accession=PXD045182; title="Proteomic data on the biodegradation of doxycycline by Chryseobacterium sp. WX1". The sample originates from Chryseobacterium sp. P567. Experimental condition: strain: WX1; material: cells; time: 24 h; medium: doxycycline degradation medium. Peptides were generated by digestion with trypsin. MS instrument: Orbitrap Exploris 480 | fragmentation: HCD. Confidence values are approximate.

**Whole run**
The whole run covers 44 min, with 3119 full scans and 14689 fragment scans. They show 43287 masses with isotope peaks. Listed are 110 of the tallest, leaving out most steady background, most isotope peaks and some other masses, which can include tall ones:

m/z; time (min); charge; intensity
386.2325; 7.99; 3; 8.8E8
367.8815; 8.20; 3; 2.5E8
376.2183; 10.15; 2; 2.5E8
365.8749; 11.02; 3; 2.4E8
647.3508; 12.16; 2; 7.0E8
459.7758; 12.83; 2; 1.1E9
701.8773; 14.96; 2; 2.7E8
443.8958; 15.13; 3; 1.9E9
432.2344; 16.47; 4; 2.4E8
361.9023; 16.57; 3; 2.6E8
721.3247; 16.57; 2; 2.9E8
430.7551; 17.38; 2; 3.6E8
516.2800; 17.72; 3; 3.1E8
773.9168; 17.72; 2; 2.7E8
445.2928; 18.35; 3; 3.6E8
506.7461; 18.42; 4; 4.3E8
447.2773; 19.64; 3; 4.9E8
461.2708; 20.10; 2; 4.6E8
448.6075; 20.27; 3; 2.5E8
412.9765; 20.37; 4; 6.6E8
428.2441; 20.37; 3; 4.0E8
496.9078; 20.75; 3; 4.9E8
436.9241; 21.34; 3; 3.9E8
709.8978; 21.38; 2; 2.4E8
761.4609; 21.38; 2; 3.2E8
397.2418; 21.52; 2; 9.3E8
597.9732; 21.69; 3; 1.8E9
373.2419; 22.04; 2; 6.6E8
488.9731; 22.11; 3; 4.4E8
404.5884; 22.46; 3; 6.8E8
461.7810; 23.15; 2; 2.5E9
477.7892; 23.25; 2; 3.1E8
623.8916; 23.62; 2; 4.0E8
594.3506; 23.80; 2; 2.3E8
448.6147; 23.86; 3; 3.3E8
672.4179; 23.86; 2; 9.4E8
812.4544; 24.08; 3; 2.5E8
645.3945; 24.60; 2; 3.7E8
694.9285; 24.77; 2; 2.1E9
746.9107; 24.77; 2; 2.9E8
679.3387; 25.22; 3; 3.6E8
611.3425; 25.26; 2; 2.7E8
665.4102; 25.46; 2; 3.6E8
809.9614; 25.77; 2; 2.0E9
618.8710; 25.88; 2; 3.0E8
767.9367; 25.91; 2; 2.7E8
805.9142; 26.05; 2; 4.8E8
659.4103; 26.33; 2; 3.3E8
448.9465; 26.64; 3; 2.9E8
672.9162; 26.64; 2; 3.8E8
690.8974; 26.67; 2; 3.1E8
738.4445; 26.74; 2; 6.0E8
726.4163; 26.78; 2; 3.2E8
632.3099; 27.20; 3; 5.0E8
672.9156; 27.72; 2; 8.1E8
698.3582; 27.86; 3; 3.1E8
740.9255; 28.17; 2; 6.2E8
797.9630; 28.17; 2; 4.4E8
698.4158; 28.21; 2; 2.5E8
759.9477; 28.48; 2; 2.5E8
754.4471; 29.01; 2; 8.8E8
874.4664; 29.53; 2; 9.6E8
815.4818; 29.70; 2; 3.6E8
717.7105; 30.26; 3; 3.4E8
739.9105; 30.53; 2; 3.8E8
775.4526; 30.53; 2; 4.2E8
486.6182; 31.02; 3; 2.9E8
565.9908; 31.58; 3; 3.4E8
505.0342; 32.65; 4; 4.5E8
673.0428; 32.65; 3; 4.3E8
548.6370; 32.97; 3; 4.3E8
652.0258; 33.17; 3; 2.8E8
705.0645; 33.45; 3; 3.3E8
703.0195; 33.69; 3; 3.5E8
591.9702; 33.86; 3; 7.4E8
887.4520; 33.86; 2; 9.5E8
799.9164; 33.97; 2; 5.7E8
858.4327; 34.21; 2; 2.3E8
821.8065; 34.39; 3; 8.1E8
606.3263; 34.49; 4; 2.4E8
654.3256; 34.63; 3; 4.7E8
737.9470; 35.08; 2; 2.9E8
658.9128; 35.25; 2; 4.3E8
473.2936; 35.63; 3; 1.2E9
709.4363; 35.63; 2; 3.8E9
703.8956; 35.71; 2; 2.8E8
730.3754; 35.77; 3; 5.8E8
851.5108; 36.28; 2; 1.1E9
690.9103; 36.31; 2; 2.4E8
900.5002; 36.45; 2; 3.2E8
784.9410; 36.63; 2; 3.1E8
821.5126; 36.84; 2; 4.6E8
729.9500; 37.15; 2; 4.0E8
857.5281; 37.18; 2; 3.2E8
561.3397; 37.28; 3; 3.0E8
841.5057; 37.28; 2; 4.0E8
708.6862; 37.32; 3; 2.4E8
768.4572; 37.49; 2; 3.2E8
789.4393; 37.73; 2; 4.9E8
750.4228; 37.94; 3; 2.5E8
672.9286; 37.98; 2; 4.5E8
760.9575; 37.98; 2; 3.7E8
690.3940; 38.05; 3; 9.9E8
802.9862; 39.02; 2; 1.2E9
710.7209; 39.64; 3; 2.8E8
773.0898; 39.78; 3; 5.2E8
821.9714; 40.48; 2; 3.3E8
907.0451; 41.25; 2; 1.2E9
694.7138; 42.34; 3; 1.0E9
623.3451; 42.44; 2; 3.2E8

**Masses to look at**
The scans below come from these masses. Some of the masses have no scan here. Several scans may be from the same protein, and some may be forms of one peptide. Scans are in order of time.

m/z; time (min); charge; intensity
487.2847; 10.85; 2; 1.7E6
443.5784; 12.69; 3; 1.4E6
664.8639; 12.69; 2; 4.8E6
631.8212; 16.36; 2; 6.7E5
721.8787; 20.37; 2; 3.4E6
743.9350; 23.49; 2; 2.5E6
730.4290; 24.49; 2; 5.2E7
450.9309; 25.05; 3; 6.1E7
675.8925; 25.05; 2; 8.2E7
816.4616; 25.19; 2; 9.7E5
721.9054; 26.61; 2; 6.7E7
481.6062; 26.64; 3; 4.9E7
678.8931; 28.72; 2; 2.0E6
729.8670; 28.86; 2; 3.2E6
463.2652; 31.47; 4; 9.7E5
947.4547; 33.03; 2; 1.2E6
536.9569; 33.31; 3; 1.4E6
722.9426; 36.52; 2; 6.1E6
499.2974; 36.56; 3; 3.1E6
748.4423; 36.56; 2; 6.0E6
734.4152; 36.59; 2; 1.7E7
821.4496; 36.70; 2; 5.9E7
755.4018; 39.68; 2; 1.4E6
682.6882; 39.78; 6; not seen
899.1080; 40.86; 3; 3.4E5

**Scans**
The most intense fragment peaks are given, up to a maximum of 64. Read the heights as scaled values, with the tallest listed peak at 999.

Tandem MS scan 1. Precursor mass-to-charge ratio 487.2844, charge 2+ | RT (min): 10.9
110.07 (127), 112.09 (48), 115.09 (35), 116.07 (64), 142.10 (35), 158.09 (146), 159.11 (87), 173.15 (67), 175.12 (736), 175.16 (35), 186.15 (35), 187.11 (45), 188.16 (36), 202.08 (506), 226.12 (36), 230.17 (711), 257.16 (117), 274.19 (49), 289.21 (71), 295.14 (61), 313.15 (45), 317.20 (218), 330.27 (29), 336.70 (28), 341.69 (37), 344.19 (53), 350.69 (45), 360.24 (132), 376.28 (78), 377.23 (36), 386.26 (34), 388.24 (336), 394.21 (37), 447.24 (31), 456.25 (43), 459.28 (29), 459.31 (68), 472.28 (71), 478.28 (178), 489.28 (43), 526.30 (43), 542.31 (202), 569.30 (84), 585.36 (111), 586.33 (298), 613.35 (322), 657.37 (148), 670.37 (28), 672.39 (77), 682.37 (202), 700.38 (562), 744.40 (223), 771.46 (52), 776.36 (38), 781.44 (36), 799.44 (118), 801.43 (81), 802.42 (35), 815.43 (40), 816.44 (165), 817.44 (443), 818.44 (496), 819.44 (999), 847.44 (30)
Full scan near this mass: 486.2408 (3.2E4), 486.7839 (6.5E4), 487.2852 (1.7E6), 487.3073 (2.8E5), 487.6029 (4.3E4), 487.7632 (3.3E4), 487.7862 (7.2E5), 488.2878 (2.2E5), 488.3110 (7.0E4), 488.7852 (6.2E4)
Suggested sequence: [+229.1629]-SAPGASVR
Est. probability: 99%
Fragment matches: 112.09 -> imm(R-NH3), 158.09 -> y1-NH3, 159.11 -> int. SV-CO, 175.12 -> y1, 187.11 -> int. SV, 226.12 -> int. APG, 230.17 -> cleaved tag, 257.16 -> y2-NH3, 274.19 -> y2, 289.21 -> a1, 313.15 -> int. PGAS, 317.20 -> b1, 344.19 -> y3-NH3, 360.24 -> a2, 388.24 -> b2, 478.28 -> precursor-H2O++, 489.28 -> y5, 542.31 -> b4, 569.30 -> y6-NH3, 585.36 -> a5, 586.33 -> y6, 613.35 -> b5, 657.37 -> y7, 672.39 -> a6, 682.37 -> b6-H2O, 700.38 -> b6, 781.44 -> b7-H2O

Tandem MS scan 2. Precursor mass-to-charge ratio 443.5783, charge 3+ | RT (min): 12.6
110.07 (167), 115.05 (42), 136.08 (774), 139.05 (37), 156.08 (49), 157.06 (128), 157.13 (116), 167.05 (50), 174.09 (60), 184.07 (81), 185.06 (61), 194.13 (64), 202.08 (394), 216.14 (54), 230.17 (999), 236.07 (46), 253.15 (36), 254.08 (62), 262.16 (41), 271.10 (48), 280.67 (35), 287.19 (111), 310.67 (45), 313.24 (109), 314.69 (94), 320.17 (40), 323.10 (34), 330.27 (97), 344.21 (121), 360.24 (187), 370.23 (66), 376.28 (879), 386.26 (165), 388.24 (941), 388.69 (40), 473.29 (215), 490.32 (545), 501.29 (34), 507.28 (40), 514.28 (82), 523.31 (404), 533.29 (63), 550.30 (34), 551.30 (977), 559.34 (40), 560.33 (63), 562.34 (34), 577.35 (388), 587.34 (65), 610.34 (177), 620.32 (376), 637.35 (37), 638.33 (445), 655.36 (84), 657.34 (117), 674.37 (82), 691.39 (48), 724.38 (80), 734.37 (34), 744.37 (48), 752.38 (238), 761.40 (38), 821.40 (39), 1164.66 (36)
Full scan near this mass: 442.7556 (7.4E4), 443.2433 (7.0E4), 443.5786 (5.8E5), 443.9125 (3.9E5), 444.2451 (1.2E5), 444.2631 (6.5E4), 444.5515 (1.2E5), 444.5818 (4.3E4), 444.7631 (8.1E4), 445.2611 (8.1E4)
Suggested sequence: [+229.1629]-GTYSNSNK[+229.1629]
Est. probability: 99%
Fragment matches: 136.08 -> imm(Y), 230.17 -> cleaved tag, 280.67 -> y3-NH3++, 287.19 -> b1, 360.24 -> a2, 370.23 -> b2-H2O, 376.28 -> y1, 388.24 -> b2, 473.29 -> y2-NH3, 490.32 -> y2, 523.31 -> a3, 533.29 -> b3-H2O, 551.30 -> b3, 559.34 -> y3-H2O, 560.33 -> y3-NH3, 577.35 -> y3, 610.34 -> a4, 620.32 -> b4-H2O, 638.33 -> b4, 674.37 -> y4-NH3, 691.39 -> y4, 724.38 -> a5, 734.37 -> b5-H2O, 752.38 -> b5, 761.40 -> y5-NH3, 821.40 -> b6-H2O

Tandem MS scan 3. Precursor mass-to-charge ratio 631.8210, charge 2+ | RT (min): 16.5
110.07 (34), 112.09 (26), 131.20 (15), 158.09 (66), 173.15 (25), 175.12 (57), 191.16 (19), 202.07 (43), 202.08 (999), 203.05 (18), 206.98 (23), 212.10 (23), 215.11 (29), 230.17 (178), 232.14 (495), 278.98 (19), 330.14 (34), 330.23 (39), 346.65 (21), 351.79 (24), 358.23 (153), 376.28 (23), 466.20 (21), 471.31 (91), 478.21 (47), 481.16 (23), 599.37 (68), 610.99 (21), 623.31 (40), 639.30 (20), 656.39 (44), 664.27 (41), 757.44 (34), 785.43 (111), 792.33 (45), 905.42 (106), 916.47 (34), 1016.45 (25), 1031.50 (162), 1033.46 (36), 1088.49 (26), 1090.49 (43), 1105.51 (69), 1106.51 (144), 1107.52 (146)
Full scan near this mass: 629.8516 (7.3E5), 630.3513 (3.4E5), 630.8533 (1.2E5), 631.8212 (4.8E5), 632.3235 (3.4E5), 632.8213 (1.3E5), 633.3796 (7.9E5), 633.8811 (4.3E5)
Suggested sequence: [+229.1629]-QLQGEMN[+0.9840]GR
Est. probability: 99%
Fragment matches: 112.09 -> imm(R-NH3), 158.09 -> y1-NH3, 175.12 -> y1, 215.11 -> y2-NH3, 230.17 -> cleaved tag, 232.14 -> y2, 330.14 -> y3-NH3, 330.23 -> a1, 358.23 -> b1, 471.31 -> b2, 478.21 -> y4, 599.37 -> b3, 623.31 -> precursor-NH3++, 656.39 -> b4, 664.27 -> y6, 757.44 -> a5, 785.43 -> b5, 792.33 -> y7, 905.42 -> y8, 916.47 -> b6, 1031.50 -> b7

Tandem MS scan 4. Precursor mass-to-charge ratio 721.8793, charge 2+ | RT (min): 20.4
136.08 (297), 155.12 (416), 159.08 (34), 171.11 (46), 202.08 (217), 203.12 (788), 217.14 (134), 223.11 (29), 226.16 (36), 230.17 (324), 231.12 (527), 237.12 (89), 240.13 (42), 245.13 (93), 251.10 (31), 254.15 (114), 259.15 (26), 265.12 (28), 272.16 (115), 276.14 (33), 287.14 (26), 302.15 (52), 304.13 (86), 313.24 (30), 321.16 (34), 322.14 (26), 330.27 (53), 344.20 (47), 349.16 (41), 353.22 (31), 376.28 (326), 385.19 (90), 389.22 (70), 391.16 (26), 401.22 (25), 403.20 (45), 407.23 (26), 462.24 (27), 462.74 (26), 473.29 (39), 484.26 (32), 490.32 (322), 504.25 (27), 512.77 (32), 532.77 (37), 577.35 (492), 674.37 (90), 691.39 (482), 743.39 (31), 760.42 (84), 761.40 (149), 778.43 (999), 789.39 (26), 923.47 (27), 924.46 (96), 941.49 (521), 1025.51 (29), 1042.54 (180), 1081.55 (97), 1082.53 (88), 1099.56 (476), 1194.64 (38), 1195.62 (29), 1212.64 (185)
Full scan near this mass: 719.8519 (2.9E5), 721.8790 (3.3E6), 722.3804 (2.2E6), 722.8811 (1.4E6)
Relative to scan 2, this peptide measures about 114.03 Da heavier. Shared peaks include scan 2's y1, y2, y3 and y4. Moved by the same mass: scan 2's b1 to 401.22 (b4 here).
Suggested sequence: VMLGTYSNSNK[+229.1629]
Est. probability: 99%
Fragment matches: 136.08 -> imm(Y), 159.08 -> int. GT, 171.11 -> int. LG, 203.12 -> a2, 217.14 -> int. ML-CO, 223.11 -> int. YS-CO, 230.17 -> cleaved tag, 231.12 -> b2, 237.12 -> int. TY-CO, 245.13 -> int. ML, 251.10 -> int. YS, 254.15 -> int. LGT-H2O, 265.12 -> int. TY, 272.16 -> int. LGT, 302.15 -> int. MLG, 304.13 -> int. GTY-H2O, 322.14 -> int. GTY, 344.20 -> b3, 376.28 -> y1, 401.22 -> b4, 403.20 -> int. MLGT, 462.24 -> y6-H2O++, 462.74 -> y6-NH3++, 473.29 -> y2-NH3, 484.26 -> b5-H2O, 490.32 -> y2, 512.77 -> y7-H2O++, 577.35 -> y3, 674.37 -> y4-NH3, 691.39 -> y4, 760.42 -> y5-H2O, 761.40 -> y5-NH3, 778.43 -> y5, 923.47 -> y6-H2O, 924.46 -> y6-NH3, 941.49 -> y6, 1025.51 -> y7-NH3, 1042.54 -> y7, 1081.55 -> y8-H2O, 1082.53 -> y8-NH3, 1099.56 -> y8, 1194.64 -> y9-H2O, 1195.62 -> y9-NH3, 1212.64 -> y9

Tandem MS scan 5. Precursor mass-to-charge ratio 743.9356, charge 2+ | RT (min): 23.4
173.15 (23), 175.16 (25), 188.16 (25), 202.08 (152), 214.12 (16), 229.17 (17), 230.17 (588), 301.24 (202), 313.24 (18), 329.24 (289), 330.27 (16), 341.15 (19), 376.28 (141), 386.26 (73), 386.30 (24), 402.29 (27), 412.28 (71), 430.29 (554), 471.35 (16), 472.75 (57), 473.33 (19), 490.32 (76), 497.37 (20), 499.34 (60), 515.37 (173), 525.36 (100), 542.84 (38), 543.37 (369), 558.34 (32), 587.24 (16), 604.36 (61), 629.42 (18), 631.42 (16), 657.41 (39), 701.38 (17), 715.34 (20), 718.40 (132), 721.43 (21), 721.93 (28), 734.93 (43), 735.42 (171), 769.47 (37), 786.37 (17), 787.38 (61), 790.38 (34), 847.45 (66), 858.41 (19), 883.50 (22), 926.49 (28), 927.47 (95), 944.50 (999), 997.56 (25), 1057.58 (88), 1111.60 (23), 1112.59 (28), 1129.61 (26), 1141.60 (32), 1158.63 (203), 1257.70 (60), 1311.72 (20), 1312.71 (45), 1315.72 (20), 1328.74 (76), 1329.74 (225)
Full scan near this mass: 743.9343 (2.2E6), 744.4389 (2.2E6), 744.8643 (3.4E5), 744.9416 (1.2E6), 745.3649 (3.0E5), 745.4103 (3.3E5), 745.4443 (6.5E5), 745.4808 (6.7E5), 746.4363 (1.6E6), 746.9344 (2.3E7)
Suggested sequence: [+229.1629]-VTIPENNNK[+229.1629]
Est. probability: 99%
Fragment matches: 230.17 -> cleaved tag, 301.24 -> a1, 329.24 -> b1, 341.15 -> int. PEN, 376.28 -> y1, 402.29 -> a2, 412.28 -> b2-H2O, 430.29 -> b2, 472.75 -> y6++, 490.32 -> y2, 515.37 -> a3, 525.36 -> b3-H2O, 543.37 -> b3, 604.36 -> y3, 701.38 -> y4-NH3, 718.40 -> y4, 734.93 -> precursor-H2O++, 735.42 -> precursor-NH3++, 769.47 -> b5, 847.45 -> y5, 883.50 -> b6, 926.49 -> y6-H2O, 927.47 -> y6-NH3, 944.50 -> y6, 997.56 -> b7, 1057.58 -> y7, 1111.60 -> b8, 1112.59 -> b8 M+1, 1141.60 -> y8-NH3, 1158.63 -> y8

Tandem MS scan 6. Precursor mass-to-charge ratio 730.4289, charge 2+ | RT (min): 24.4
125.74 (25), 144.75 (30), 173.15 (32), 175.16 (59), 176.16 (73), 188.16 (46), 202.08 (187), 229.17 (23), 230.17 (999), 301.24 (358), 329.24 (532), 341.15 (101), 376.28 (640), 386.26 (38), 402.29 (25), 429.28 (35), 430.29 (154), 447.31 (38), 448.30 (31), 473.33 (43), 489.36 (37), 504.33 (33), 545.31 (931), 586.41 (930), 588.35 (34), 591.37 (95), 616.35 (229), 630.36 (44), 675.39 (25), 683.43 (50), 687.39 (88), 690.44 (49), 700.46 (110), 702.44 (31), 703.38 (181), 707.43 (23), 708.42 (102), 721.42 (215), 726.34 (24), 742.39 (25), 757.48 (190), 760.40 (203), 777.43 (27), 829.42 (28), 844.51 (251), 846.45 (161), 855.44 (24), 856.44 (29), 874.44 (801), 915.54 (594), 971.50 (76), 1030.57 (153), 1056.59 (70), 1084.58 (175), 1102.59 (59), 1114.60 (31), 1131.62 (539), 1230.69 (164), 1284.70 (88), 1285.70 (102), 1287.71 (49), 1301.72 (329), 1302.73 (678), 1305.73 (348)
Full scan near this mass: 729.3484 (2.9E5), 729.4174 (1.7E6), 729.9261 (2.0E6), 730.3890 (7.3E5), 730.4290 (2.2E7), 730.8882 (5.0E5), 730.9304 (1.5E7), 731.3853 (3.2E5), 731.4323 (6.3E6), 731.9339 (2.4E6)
Suggested sequence: [+229.1629]-VTDASGNPLK[+229.1629]
Est. probability: 99%
Fragment matches: 230.17 -> cleaved tag, 301.24 -> a1, 329.24 -> b1, 376.28 -> y1, 402.29 -> a2, 430.29 -> b2, 489.36 -> y2, 545.31 -> b3, 586.41 -> y3, 588.35 -> a4, 616.35 -> b4, 675.39 -> a5, 683.43 -> y4-NH3, 700.46 -> y4, 703.38 -> b5, 721.42 -> precursor-H2O++, 742.39 -> b6-H2O, 757.48 -> y5, 760.40 -> b6, 844.51 -> y6, 846.45 -> a7, 856.44 -> b7-H2O, 874.44 -> b7, 915.54 -> y7, 971.50 -> b8, 1030.57 -> y8, 1056.59 -> a9, 1084.58 -> b9, 1114.60 -> y9-NH3, 1131.62 -> y9

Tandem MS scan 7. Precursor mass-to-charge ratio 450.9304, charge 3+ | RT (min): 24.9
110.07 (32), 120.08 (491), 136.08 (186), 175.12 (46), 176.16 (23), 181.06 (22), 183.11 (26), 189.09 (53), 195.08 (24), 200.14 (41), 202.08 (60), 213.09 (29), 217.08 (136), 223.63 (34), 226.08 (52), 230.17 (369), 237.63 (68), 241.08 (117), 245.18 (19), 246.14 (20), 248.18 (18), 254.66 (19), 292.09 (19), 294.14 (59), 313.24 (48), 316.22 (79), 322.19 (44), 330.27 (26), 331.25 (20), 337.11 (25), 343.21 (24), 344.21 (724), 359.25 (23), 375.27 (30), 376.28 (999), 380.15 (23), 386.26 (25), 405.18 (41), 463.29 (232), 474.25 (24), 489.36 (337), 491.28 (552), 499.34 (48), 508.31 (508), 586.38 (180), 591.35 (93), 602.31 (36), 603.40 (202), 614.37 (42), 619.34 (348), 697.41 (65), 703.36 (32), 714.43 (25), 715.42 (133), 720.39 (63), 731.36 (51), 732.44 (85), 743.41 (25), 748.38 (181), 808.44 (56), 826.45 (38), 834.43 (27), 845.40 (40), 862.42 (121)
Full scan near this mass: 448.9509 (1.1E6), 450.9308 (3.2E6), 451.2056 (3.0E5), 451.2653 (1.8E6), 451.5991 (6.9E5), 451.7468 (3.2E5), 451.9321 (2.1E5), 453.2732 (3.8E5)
Suggested sequence: [+229.1629]-NFQENLK[+229.1629]
Est. probability: 99%
Fragment matches: 120.08 -> imm(F), 230.17 -> cleaved tag, 245.18 -> y2++, 316.22 -> a1, 344.21 -> b1, 359.25 -> y1-NH3, 376.28 -> y1, 405.18 -> int. FQE, 463.29 -> a2, 474.25 -> b2-NH3, 489.36 -> y2, 491.28 -> b2, 586.38 -> y3-NH3, 591.35 -> a3, 602.31 -> b3-NH3, 603.40 -> y3, 619.34 -> b3, 714.43 -> y4-H2O, 715.42 -> y4-NH3, 720.39 -> a4, 731.36 -> b4-NH3, 732.44 -> y4, 748.38 -> b4, 834.43 -> a5, 845.40 -> b5-NH3, 862.42 -> b5

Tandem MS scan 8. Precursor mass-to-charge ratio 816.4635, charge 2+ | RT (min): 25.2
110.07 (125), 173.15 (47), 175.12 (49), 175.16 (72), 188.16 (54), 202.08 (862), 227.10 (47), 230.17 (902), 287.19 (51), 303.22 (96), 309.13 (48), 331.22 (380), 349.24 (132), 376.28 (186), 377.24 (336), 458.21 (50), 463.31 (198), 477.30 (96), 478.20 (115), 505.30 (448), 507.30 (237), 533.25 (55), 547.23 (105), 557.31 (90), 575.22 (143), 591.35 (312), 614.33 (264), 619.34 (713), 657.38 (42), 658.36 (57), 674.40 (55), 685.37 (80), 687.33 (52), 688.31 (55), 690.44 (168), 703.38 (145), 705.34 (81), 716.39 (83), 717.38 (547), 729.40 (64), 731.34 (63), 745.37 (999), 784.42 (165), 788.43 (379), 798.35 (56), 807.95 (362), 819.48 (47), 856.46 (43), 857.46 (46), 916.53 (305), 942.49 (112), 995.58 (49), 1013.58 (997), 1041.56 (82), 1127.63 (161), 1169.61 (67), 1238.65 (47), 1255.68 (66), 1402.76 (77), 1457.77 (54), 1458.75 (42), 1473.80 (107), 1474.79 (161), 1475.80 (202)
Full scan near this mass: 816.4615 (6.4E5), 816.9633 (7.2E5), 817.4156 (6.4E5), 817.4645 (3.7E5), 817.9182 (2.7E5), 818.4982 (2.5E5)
Suggested sequence: [+229.1629]-FQNPPEVQSK[+229.1629]
Est. probability: 99%
Fragment matches: 227.10 -> int. PE, 230.17 -> cleaved tag, 349.24 -> a1, 376.28 -> y1, 377.24 -> b1, 463.31 -> y2, 477.30 -> a2, 505.30 -> b2, 507.30 -> y7++, 619.34 -> b3, 690.44 -> y4, 716.39 -> b4, 807.95 -> precursor-NH3++, 819.48 -> y5, 916.53 -> y6, 942.49 -> b6, 995.58 -> y7-H2O, 1013.58 -> y7, 1041.56 -> b7, 1127.63 -> y8, 1169.61 -> b8, 1255.68 -> y9

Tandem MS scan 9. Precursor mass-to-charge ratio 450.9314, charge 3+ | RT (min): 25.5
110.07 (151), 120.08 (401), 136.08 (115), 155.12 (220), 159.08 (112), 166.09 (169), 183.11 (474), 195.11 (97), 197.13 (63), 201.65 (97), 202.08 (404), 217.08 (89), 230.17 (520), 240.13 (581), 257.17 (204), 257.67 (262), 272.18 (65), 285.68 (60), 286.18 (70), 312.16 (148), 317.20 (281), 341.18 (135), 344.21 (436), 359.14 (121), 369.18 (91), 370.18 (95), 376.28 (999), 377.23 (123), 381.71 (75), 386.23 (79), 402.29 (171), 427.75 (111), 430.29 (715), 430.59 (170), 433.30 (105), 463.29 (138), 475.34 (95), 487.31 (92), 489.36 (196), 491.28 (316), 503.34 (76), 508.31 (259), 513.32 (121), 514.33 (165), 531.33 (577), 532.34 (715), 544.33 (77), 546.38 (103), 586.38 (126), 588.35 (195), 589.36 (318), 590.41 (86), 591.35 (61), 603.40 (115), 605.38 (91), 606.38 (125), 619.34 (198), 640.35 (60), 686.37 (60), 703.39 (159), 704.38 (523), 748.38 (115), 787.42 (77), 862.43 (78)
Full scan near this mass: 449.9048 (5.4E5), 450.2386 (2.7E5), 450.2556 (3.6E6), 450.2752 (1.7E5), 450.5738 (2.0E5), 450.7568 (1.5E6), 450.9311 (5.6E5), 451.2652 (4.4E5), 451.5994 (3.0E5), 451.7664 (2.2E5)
Same precursor as scan 7. The peaks in common include scan 7's b1, b2, b3, b4, b5, y1, y2 and y3.
Suggested sequence: [+229.1629]-NFQENLK[+229.1629]
Est. probability: 99%
Fragment matches: 120.08 -> imm(F), 230.17 -> cleaved tag, 344.21 -> b1, 376.28 -> y1, 463.29 -> a2, 489.36 -> y2, 491.28 -> b2, 586.38 -> y3-NH3, 591.35 -> a3, 603.40 -> y3, 619.34 -> b3, 748.38 -> b4, 862.43 -> b5

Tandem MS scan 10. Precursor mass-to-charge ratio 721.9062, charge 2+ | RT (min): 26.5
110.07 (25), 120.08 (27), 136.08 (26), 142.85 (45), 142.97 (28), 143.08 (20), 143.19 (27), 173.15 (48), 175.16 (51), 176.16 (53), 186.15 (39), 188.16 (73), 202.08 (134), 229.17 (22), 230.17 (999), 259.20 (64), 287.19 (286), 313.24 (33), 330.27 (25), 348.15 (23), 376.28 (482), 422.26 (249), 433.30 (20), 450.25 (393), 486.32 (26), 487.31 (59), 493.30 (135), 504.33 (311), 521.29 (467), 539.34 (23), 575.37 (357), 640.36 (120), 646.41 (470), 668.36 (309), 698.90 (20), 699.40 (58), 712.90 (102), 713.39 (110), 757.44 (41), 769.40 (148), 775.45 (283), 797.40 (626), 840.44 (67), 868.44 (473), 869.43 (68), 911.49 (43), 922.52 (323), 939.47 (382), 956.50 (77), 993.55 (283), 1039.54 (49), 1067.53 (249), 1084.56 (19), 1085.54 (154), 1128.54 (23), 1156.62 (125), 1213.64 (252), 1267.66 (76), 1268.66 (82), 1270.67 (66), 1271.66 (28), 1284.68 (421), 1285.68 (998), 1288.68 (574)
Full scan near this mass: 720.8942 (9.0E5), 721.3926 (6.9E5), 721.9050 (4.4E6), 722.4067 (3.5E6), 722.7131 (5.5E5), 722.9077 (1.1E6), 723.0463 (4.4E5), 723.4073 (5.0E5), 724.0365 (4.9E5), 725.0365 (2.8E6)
Suggested sequence: [+229.1629]-GYAFEAAQK[+229.1629]
Est. probability: 99%
Fragment matches: 120.08 -> imm(F), 136.08 -> imm(Y), 230.17 -> cleaved tag, 259.20 -> a1, 287.19 -> b1, 348.15 -> int. AFE, 376.28 -> y1, 422.26 -> a2, 450.25 -> b2, 486.32 -> y2-H2O, 487.31 -> y2-NH3, 493.30 -> a3, 504.33 -> y2, 521.29 -> b3, 575.37 -> y3, 640.36 -> a4, 646.41 -> y4, 668.36 -> b4, 712.90 -> precursor-H2O++, 713.39 -> precursor-NH3++, 757.44 -> y5-H2O, 769.40 -> a5, 775.45 -> y5, 797.40 -> b5, 840.44 -> a6, 868.44 -> b6, 911.49 -> a7, 922.52 -> y6, 939.47 -> b7, 993.55 -> y7, 1039.54 -> a8, 1067.53 -> b8, 1156.62 -> y8

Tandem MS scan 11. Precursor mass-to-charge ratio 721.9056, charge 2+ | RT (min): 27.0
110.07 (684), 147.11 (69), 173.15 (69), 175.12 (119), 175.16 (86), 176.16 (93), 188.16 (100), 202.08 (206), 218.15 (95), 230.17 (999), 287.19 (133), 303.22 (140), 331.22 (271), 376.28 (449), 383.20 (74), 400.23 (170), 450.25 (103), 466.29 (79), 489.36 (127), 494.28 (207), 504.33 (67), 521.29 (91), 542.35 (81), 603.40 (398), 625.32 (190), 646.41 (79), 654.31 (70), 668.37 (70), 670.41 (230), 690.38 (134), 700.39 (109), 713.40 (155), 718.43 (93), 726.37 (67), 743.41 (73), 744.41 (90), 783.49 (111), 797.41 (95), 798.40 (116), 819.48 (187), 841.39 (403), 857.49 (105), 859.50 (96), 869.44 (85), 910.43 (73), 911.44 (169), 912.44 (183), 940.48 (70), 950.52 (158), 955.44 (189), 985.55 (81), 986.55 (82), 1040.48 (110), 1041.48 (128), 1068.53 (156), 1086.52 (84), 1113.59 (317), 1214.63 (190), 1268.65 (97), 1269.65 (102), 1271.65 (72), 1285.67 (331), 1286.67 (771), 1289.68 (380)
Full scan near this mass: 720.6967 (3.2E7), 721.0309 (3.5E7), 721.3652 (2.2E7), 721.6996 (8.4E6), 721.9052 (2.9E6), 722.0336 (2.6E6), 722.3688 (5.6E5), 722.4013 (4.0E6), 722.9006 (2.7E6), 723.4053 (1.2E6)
The same precursor as scan 10. Shared peaks include that scan's b1, b2, b3, b4, b5, y1, y2 and y4.
Suggested sequence: [+229.1629]-GYAFEAAQK[+229.1629]
Est. probability: 90%
Fragment matches: 230.17 -> cleaved tag, 287.19 -> b1, 376.28 -> y1, 450.25 -> b2, 504.33 -> y2, 521.29 -> b3, 646.41 -> y4, 668.37 -> b4, 713.40 -> precursor-NH3++, 797.41 -> b5

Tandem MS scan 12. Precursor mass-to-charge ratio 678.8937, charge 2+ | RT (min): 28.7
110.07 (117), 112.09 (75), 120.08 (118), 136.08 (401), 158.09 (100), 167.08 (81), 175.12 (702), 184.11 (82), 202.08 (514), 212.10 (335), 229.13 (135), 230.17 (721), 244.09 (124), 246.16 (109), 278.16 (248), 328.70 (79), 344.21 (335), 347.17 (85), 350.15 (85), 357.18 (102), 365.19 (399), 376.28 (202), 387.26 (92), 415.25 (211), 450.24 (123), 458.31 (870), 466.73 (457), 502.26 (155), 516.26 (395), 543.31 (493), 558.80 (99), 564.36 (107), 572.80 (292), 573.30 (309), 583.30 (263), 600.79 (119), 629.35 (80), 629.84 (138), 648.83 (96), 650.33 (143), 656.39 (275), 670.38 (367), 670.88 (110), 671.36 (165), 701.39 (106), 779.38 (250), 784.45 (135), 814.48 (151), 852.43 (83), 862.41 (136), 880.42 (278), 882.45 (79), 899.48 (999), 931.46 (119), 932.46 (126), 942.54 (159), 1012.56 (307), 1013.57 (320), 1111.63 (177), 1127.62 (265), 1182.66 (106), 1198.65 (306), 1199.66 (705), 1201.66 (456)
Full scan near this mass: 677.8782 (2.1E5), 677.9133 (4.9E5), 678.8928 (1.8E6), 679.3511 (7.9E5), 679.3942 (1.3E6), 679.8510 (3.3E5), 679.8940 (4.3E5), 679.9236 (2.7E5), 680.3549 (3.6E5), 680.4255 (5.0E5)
Suggested sequence: [+229.1629]-NAQLQDLVAR
Est. probability: 99%
Fragment matches: 112.09 -> imm(R-NH3), 158.09 -> y1-NH3, 175.12 -> y1, 229.13 -> y2-NH3, 230.17 -> cleaved tag, 244.09 -> int. QD, 246.16 -> y2, 278.16 -> y5-H2O++, 344.21 -> b1, 357.18 -> int. LQD, 387.26 -> a2, 415.25 -> b2, 458.31 -> y4, 543.31 -> b3, 656.39 -> b4, 670.38 -> precursor-NH3++, 701.39 -> y6, 784.45 -> b5, 814.48 -> y7, 882.45 -> b6-NH3, 899.48 -> b6, 942.54 -> y8, 1012.56 -> b7, 1013.57 -> y9, 1111.63 -> b8, 1182.66 -> b9

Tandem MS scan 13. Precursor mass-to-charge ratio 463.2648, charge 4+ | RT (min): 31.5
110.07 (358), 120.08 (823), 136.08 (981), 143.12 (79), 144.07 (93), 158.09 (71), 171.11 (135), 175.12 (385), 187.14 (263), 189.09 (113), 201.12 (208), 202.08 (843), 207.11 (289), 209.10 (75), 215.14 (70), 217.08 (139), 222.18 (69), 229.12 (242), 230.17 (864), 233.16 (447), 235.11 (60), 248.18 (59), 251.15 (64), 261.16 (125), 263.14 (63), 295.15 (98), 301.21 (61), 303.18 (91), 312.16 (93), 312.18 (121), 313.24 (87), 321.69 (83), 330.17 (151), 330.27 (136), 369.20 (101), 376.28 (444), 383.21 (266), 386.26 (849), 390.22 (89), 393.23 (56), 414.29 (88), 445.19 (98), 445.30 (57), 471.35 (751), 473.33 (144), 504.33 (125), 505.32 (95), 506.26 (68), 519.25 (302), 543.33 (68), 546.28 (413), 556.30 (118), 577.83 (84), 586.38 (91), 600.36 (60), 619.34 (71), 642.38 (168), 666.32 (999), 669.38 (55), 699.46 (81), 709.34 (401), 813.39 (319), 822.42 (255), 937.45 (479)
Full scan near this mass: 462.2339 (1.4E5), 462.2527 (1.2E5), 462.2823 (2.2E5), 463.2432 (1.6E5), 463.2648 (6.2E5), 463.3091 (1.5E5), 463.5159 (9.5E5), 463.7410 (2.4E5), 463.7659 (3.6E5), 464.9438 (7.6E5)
Suggested sequence: LK[+229.1629]IDTIDLYYAHR
Est. probability: 99%
Fragment matches: 110.07 -> imm(H), 136.08 -> imm(Y), 158.09 -> y1-NH3, 175.12 -> y1, 230.17 -> cleaved tag, 295.15 -> y2-NH3, 312.16 -> int. IDT-H2O, 312.18 -> y2, 330.17 -> int. IDT, 383.21 -> y3, 445.19 -> int. DTID, 471.35 -> b2, 546.28 -> y4, 586.38 -> int. K[+229.1629]ID, 699.46 -> b4, 709.34 -> y5, 822.42 -> y6, 937.45 -> y7

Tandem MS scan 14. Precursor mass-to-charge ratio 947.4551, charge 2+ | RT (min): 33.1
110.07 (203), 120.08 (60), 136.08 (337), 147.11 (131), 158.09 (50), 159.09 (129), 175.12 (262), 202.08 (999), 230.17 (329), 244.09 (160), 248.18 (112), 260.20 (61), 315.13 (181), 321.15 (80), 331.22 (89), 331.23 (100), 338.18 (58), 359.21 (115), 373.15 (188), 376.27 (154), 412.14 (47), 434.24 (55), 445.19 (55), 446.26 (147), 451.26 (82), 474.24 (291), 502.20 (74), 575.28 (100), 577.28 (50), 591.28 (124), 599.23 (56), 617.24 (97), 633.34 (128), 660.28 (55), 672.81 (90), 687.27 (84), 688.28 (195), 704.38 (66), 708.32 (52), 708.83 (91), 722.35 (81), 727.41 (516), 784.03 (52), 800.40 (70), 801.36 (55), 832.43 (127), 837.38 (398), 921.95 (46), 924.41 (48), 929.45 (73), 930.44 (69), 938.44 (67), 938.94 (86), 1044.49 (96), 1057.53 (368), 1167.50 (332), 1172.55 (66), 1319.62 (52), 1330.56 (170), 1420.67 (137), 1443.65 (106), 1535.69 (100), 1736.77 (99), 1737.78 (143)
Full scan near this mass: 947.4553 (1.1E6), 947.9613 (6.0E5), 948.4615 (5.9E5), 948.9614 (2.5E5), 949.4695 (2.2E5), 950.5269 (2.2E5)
Suggested sequence: [+229.1629]-EDTFDSQDYIIYR
Est. probability: 99%
Fragment matches: 120.08 -> imm(F), 136.08 -> imm(Y), 158.09 -> y1-NH3, 175.12 -> y1, 230.17 -> cleaved tag, 244.09 -> int. QD, 321.15 -> y2-NH3, 331.22 -> a1, 338.18 -> y2, 359.21 -> b1, 434.24 -> y3-NH3, 451.26 -> y3, 474.24 -> b2, 575.28 -> b3, 722.35 -> b4, 727.41 -> y5, 837.38 -> b5, 924.41 -> b6, 938.44 -> precursor-H2O++, 938.94 -> precursor-NH3++, 1057.53 -> y8, 1167.50 -> b8, 1172.55 -> y9, 1319.62 -> y10, 1330.56 -> b9, 1420.67 -> y11, 1443.65 -> b10, 1535.69 -> y12

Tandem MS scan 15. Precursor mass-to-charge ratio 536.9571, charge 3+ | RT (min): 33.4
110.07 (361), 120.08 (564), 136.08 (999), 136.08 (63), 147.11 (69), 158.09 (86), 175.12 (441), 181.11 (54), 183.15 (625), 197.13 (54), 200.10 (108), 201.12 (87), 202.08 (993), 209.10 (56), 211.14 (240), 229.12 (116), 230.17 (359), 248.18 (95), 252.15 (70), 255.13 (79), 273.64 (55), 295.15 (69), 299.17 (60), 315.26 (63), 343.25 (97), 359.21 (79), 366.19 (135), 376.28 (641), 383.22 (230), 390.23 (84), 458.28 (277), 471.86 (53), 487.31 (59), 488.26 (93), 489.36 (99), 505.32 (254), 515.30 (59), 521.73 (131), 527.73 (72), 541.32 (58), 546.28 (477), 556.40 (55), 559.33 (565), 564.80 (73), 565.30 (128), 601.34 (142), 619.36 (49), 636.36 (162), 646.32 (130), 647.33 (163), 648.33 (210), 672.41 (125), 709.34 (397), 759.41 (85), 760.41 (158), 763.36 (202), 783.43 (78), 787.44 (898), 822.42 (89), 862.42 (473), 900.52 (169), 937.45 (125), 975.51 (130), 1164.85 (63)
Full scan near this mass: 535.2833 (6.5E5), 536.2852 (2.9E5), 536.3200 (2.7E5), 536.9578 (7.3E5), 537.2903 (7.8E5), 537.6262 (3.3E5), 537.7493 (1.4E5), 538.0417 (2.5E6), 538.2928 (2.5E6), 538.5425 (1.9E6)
Relative to scan 13, this peptide measures about 241.18 Da lighter. The peaks in common include that scan's y1, y3, y4, y5, y6 and y7. Moved by the same mass: that scan's b4 to 458.28 (b2 here).
Suggested sequence: [+229.1629]-IDTIDLYYAHR
Est. probability: 99%
Fragment matches: 110.07 -> imm(H), 136.08 -> imm(Y), 158.09 -> y1-NH3, 175.12 -> y1, 181.11 -> int. AH-CO, 201.12 -> int. ID-CO, 209.10 -> int. AH, 229.12 -> int. ID, 230.17 -> cleaved tag, 273.64 -> y4++, 295.15 -> y2-NH3, 315.26 -> a1, 343.25 -> b1, 366.19 -> y3-NH3, 383.22 -> y3, 458.28 -> b2, 541.32 -> b3-H2O, 546.28 -> y4, 559.33 -> b3, 672.41 -> b4, 709.34 -> y5, 787.44 -> b5, 822.42 -> y6, 900.52 -> b6, 937.45 -> y7

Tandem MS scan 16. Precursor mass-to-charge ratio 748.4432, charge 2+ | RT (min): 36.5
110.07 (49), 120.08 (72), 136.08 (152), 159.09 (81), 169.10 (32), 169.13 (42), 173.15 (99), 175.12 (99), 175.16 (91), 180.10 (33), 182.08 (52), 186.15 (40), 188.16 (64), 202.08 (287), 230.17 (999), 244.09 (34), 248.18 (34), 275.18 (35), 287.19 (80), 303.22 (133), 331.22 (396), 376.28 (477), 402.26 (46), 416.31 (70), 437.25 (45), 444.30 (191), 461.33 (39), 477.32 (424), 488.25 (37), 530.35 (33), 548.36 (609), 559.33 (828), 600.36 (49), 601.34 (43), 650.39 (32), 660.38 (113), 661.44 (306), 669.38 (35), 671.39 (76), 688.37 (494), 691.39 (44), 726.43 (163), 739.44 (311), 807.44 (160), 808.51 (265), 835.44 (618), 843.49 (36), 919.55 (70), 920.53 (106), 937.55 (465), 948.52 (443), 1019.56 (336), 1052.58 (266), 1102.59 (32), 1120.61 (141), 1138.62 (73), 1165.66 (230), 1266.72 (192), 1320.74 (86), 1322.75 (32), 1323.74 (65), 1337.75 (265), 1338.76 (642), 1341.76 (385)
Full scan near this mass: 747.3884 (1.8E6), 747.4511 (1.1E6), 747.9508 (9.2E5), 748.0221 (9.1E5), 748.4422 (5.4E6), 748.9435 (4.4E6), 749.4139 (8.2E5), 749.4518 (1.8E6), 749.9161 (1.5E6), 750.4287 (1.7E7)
Suggested sequence: [+229.1629]-TLDEFIATK[+229.1629]
Est. probability: 99%
Fragment matches: 120.08 -> imm(F), 230.17 -> cleaved tag, 303.22 -> a1, 331.22 -> b1, 376.28 -> y1, 416.31 -> a2, 444.30 -> b2, 477.32 -> y2, 530.35 -> y3-H2O, 548.36 -> y3, 559.33 -> b3, 660.38 -> a4, 661.44 -> y4, 688.37 -> b4, 739.44 -> precursor-H2O++, 807.44 -> a5, 808.51 -> y5, 835.44 -> b5, 919.55 -> y6-H2O, 920.53 -> y6-NH3, 937.55 -> y6, 948.52 -> b6, 1019.56 -> b7, 1052.58 -> y7, 1102.59 -> b8-H2O, 1120.61 -> b8, 1165.66 -> y8

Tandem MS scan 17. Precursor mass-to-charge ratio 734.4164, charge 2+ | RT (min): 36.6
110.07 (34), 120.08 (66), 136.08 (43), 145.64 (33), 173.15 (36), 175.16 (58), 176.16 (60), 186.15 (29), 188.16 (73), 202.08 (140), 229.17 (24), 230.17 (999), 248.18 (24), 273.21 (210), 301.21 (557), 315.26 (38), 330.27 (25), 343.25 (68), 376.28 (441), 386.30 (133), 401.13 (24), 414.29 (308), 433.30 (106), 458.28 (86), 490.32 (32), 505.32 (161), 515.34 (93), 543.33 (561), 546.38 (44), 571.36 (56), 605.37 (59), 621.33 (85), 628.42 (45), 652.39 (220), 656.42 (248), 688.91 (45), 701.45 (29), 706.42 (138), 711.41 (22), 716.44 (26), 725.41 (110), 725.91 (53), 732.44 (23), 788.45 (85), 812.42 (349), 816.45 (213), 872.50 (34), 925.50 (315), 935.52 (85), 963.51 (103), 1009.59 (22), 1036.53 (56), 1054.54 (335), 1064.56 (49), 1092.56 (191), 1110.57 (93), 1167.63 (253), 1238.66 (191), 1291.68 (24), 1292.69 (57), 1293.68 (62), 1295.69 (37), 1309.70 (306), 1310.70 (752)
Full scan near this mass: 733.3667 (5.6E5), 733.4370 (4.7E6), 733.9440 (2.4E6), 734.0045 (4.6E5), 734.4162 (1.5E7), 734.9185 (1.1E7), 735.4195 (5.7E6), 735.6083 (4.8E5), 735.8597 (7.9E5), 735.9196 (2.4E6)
Suggested sequence: [+229.1629]-AIELC[+57.0215]FEK[+229.1629]
Est. probability: 99%
Fragment matches: 120.08 -> imm(F), 230.17 -> cleaved tag, 273.21 -> a1, 301.21 -> b1, 376.28 -> y1, 386.30 -> a2, 414.29 -> b2, 505.32 -> y2, 515.34 -> a3, 543.33 -> b3, 628.42 -> a4, 652.39 -> y3, 656.42 -> b4, 725.41 -> precursor-H2O++, 725.91 -> precursor-NH3++, 788.45 -> a5, 812.42 -> y4, 816.45 -> b5, 925.50 -> y5, 935.52 -> a6, 963.51 -> b6, 1036.53 -> y6-H2O, 1054.54 -> y6, 1064.56 -> a7, 1092.56 -> b7, 1167.63 -> y7

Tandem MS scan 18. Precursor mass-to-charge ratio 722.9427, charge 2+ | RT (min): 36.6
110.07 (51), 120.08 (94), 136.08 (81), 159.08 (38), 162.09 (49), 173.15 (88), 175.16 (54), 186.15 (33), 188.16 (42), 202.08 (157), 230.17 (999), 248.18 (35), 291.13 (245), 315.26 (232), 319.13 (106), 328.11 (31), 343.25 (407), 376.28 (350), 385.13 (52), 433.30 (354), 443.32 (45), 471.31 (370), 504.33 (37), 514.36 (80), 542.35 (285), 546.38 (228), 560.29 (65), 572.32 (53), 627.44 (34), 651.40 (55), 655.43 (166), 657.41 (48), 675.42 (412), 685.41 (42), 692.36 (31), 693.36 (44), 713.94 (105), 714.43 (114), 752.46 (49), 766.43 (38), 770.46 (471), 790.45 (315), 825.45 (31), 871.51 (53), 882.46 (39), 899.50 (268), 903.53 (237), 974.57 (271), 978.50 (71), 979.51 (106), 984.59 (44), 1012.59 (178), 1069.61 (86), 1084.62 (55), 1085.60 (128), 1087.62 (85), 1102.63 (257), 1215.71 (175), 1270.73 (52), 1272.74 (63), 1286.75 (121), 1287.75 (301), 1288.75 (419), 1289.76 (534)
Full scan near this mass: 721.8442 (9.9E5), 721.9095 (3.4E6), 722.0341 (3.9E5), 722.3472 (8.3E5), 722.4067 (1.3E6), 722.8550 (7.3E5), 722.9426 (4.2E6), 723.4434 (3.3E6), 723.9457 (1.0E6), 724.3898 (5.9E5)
Suggested sequence: [+229.1629]-LQALDELGK[+229.1629]
Est. probability: 99%
Fragment matches: 230.17 -> cleaved tag, 315.26 -> a1, 343.25 -> b1, 376.28 -> y1, 433.30 -> y2, 443.32 -> a2, 471.31 -> b2, 514.36 -> a3, 542.35 -> b3, 546.38 -> y3, 627.44 -> a4, 655.43 -> b4, 657.41 -> y4-H2O, 675.42 -> y4, 713.94 -> precursor-H2O++, 714.43 -> precursor-NH3++, 770.46 -> b5, 790.45 -> y5, 871.51 -> a6, 899.50 -> b6, 903.53 -> y6, 974.57 -> y7, 984.59 -> a7, 1012.59 -> b7, 1069.61 -> b8, 1084.62 -> y8-H2O, 1085.60 -> y8-NH3, 1102.63 -> y8

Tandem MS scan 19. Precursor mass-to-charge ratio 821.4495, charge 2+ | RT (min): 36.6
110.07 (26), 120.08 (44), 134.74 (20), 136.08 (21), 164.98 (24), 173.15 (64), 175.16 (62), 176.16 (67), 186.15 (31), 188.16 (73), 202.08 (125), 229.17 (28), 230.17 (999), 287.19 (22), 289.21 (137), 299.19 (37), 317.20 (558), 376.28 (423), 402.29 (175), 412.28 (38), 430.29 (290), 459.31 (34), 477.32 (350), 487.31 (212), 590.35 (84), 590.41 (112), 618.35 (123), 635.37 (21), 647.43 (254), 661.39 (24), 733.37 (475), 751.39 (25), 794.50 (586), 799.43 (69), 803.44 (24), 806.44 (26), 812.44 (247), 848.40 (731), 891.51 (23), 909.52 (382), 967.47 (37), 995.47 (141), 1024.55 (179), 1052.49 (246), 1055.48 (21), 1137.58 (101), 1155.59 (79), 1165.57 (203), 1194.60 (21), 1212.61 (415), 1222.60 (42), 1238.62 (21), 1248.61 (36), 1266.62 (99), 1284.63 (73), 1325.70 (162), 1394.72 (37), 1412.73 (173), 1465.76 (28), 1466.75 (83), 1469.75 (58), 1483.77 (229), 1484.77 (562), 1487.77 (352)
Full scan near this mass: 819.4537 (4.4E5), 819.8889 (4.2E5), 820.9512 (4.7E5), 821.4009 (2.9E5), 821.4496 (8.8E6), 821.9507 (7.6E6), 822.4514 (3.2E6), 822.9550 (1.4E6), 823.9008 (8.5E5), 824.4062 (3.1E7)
Suggested sequence: [+229.1629]-SIGMDDFGLTK[+229.1629]
Est. probability: 99%
Fragment matches: 120.08 -> imm(F), 230.17 -> cleaved tag, 289.21 -> a1, 317.20 -> b1, 376.28 -> y1, 402.29 -> a2, 412.28 -> b2-H2O, 430.29 -> b2, 459.31 -> a3, 477.32 -> y2, 487.31 -> b3, 590.35 -> a4, 590.41 -> y3, 618.35 -> b4, 647.43 -> y4, 733.37 -> b5, 794.50 -> y5, 812.44 -> precursor-H2O++, 848.40 -> b6, 891.51 -> y6-H2O, 909.52 -> y6, 967.47 -> a7, 995.47 -> b7, 1024.55 -> y7, 1052.49 -> b8, 1137.58 -> y8-H2O, 1155.59 -> y8, 1165.57 -> b9, 1194.60 -> y9-H2O, 1212.61 -> y9, 1248.61 -> b10-H2O, 1266.62 -> b10, 1325.70 -> y10

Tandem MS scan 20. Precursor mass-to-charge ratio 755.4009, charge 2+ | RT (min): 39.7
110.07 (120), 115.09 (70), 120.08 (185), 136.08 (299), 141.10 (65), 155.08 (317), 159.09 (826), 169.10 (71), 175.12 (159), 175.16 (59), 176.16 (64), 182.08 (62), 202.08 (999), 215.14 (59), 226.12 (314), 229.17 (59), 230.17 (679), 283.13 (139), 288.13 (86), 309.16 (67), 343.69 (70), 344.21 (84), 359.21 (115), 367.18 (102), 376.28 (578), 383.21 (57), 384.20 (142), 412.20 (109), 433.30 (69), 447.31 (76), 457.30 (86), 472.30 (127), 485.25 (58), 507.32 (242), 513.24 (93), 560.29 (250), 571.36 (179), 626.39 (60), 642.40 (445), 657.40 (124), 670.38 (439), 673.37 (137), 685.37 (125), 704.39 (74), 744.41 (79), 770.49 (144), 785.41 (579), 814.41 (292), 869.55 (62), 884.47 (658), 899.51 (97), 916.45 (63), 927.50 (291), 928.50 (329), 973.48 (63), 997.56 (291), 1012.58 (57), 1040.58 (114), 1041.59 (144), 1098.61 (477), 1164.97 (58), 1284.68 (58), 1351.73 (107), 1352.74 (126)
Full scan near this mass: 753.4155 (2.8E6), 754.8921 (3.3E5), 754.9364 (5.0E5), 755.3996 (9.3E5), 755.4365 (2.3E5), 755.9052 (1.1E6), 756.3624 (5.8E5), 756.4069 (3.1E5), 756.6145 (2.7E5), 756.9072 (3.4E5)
Suggested sequence: GPAWTIVDYMK[+229.1629]
Est. probability: 99%
Fragment matches: 136.08 -> imm(Y), 141.10 -> int. PA-CO, 155.08 -> b2, 159.09 -> imm(W), 169.10 -> int. PA, 215.14 -> int. TI, 226.12 -> b3, 230.17 -> cleaved tag, 288.13 -> int. WT, 376.28 -> y1, 384.20 -> a4, 412.20 -> b4, 485.25 -> a5, 507.32 -> y2, 513.24 -> b5, 670.38 -> y3, 785.41 -> y4, 884.47 -> y5, 997.56 -> y6, 1098.61 -> y7, 1284.68 -> y8

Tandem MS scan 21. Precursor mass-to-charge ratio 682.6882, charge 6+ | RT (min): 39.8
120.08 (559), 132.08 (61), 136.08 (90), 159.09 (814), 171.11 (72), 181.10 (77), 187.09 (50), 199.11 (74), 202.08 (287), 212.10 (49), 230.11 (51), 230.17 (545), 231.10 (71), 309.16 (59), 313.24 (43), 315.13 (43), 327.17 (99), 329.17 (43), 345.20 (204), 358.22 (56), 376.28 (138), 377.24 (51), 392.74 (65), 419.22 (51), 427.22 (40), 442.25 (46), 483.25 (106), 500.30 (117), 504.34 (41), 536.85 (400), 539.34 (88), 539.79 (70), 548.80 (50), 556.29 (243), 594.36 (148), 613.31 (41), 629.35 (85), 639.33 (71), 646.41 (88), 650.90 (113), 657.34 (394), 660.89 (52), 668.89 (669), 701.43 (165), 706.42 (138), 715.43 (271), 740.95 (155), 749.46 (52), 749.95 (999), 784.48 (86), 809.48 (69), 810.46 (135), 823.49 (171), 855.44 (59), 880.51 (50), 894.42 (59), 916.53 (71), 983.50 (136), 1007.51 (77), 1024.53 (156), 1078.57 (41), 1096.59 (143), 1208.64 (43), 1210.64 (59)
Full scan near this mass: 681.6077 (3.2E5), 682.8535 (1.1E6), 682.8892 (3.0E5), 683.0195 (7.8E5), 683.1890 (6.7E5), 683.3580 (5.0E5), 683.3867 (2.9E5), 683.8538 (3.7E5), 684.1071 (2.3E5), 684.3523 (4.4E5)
Suggested sequence: [+229.1629]-DPNTPTQIWTQGETESSSAWFPTIDK[+229.1629]PNQK[+229.1629]
Est. probability: 99%
Fragment matches: 120.08 -> imm(F), 159.09 -> imm(W), 171.11 -> int. TP-CO, 181.10 -> int. TP-H2O, 199.11 -> int. TP, 212.10 -> int. PN, 230.11 -> int. TQ, 230.17 -> cleaved tag, 231.10 -> int. ET, 309.16 -> int. PTQ-H2O, 315.13 -> int. QGE, 327.17 -> int. PTQ, 345.20 -> b1, 358.22 -> y4++, 376.28 -> y1, 427.22 -> int. PTID, 442.25 -> b2, 500.30 -> y9+++, 504.34 -> y2, 536.85 -> y5++, 556.29 -> b3, 594.36 -> y6++, 629.35 -> a4, 639.33 -> b4-H2O, 650.90 -> y7++, 657.34 -> b4, 701.43 -> y8++, 715.43 -> y4, 740.95 -> y9-H2O++, 749.95 -> y9++, 784.48 -> int. PTIDK[+229.1629], 823.49 -> y10++, 855.44 -> b6, 916.53 -> y11++, 983.50 -> b7, 1078.57 -> b8-H2O, 1096.59 -> b8

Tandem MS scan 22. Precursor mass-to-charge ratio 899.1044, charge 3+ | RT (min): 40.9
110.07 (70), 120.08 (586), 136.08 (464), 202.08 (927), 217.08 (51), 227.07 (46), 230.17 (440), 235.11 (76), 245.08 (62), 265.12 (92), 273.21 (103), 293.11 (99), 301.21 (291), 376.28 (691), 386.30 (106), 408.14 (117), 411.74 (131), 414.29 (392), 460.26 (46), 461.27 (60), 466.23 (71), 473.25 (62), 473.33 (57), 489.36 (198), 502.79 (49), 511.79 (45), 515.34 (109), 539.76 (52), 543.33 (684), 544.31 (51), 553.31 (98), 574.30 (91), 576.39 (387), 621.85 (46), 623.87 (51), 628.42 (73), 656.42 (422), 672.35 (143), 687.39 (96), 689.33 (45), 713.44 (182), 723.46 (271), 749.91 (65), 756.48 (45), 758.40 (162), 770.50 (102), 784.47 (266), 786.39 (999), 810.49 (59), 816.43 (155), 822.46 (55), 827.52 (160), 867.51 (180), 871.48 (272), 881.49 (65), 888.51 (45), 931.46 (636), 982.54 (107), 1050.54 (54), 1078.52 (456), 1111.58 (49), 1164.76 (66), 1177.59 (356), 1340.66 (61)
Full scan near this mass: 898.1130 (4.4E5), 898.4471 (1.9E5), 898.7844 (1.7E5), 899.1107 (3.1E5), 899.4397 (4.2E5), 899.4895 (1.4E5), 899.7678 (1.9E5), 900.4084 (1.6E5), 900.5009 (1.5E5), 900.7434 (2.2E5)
Suggested sequence: [+229.1629]-TENLEDFVYEDEDGSFSIK[+229.1629]
Est. probability: 99%
Fragment matches: 120.08 -> imm(F), 136.08 -> imm(Y), 230.17 -> cleaved tag, 376.28 -> y1, 408.14 -> int. YED, 460.26 -> b2, 489.36 -> y2, 574.30 -> b3, 576.39 -> y3, 687.39 -> b4, 723.46 -> y4, 810.49 -> y5, 816.43 -> b5, 867.51 -> y6, 931.46 -> b6, 982.54 -> y7, 1078.52 -> b7, 1111.58 -> y8, 1177.59 -> b8, 1340.66 -> b9

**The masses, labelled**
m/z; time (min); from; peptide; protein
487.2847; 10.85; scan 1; [+229.1629]-SAPGASVR; Gliding motility protein GldM (A0AAD0Z2L6)
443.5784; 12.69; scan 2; [+229.1629]-GTYSNSNK[+229.1629]; Gliding motility protein GldM (A0AAD0Z2L6)
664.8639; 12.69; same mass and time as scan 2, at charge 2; [+229.1629]-GTYSNSNK[+229.1629]; Gliding motility protein GldM (A0AAD0Z2L6)
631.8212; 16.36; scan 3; [+229.1629]-QLQGEMN[+0.9840]GR; DUF4407 domain-containing protein (A0A0N0IUF1)
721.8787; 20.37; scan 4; VMLGTYSNSNK[+229.1629]; Gliding motility protein GldM (A0AAD0Z2L6)
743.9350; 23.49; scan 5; [+229.1629]-VTIPENNNK[+229.1629]; M1 family peptidase (A0A411DKA6)
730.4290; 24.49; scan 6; [+229.1629]-VTDASGNPLK[+229.1629]; a variant or close relative of M1 family peptidase (A0A411DKA6)
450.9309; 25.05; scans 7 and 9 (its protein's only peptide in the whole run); [+229.1629]-NFQENLK[+229.1629]; yajC (rests on one peptide)
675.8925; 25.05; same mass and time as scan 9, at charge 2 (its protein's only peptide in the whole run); [+229.1629]-NFQENLK[+229.1629]; yajC (rests on one peptide)
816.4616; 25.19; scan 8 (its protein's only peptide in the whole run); [+229.1629]-FQNPPEVQSK[+229.1629]; Cation transporter (A0A411DNQ6) (rests on one peptide)
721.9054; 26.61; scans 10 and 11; [+229.1629]-GYAFEAAQK[+229.1629]; N-acetyltransferase (A0A411DS09)
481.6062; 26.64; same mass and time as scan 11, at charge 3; [+229.1629]-GYAFEAAQK[+229.1629]; N-acetyltransferase (A0A411DS09)
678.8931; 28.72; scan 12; [+229.1629]-NAQLQDLVAR; a variant or close relative of Gliding motility protein GldM (A0AAD0Z2L6)
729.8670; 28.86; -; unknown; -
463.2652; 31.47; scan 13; LK[+229.1629]IDTIDLYYAHR; Aldo/keto reductase (A0A5R9PSG5)
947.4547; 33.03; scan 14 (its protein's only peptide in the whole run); [+229.1629]-EDTFDSQDYIIYR; Helix-turn-helix domain-containing protein (A0A411DTG2) (rests on one peptide)
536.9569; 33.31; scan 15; [+229.1629]-IDTIDLYYAHR; Aldo/keto reductase (A0A5R9PSG5)
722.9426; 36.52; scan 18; [+229.1629]-LQALDELGK[+229.1629]; DUF4407 domain-containing protein (A0A0N0IUF1)
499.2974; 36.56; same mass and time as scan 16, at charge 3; [+229.1629]-TLDEFIATK[+229.1629]; menD
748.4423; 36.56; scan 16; [+229.1629]-TLDEFIATK[+229.1629]; menD
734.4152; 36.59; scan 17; [+229.1629]-AIELC[+57.0215]FEK[+229.1629]; menD
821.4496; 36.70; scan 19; [+229.1629]-SIGMDDFGLTK[+229.1629]; N-acetyltransferase (A0A411DS09)
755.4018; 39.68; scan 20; GPAWTIVDYMK[+229.1629]; M1 family peptidase (A0A411DKA6)
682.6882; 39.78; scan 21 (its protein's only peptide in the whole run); [+229.1629]-DPNTPTQIWTQGETESSSAWFPTIDK[+229.1629]PNQK[+229.1629]; Aminopeptidase N (A0A411DJC4) (rests on one peptide)
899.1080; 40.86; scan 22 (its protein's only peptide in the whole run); [+229.1629]-TENLEDFVYEDEDGSFSIK[+229.1629]; Sigma-70 family RNA polymerase sigma factor (A0A5R9PUW6) (rests on one peptide)

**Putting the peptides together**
- Scans 1, 2, 4 and 12: 4 peptides of Gliding motility protein GldM (EG352_19755, A0AAD0Z2L6, Chryseobacterium indologenes) or of its close relatives.
- Scans 3 and 18: 2 peptides of DUF4407 domain-containing protein (AOB46_19540, A0A0N0IUF1, Chryseobacterium indologenes). These scans cover residues 151-159 and 274-282 of its 356 residues.
- Scans 5, 6 and 20: 3 peptides of M1 family peptidase (EU348_06215, A0A411DKA6, Chryseobacterium indologenes) or of its close relatives.
- Scans 10, 11 and 19: 2 peptides of N-acetyltransferase (EU348_18915, A0A411DS09, Chryseobacterium indologenes). These scans cover residues 114-122 and 125-135 of its 177 residues.
- Scans 13 and 15: 2 peptides of Aldo/keto reductase (EG352_06045, A0A5R9PSG5, Chryseobacterium indologenes). These scans cover residues 119-131 of its 333 residues.
- Scans 16 and 17: 2 peptides of 2-succinyl-5-enolpyruvyl-6-hydroxy-3-cyclohexene-1-carboxylate synthase (menD, A0A411DP98, Chryseobacterium indologenes). These scans cover residues 154-161 and 485-493 of its 556 residues.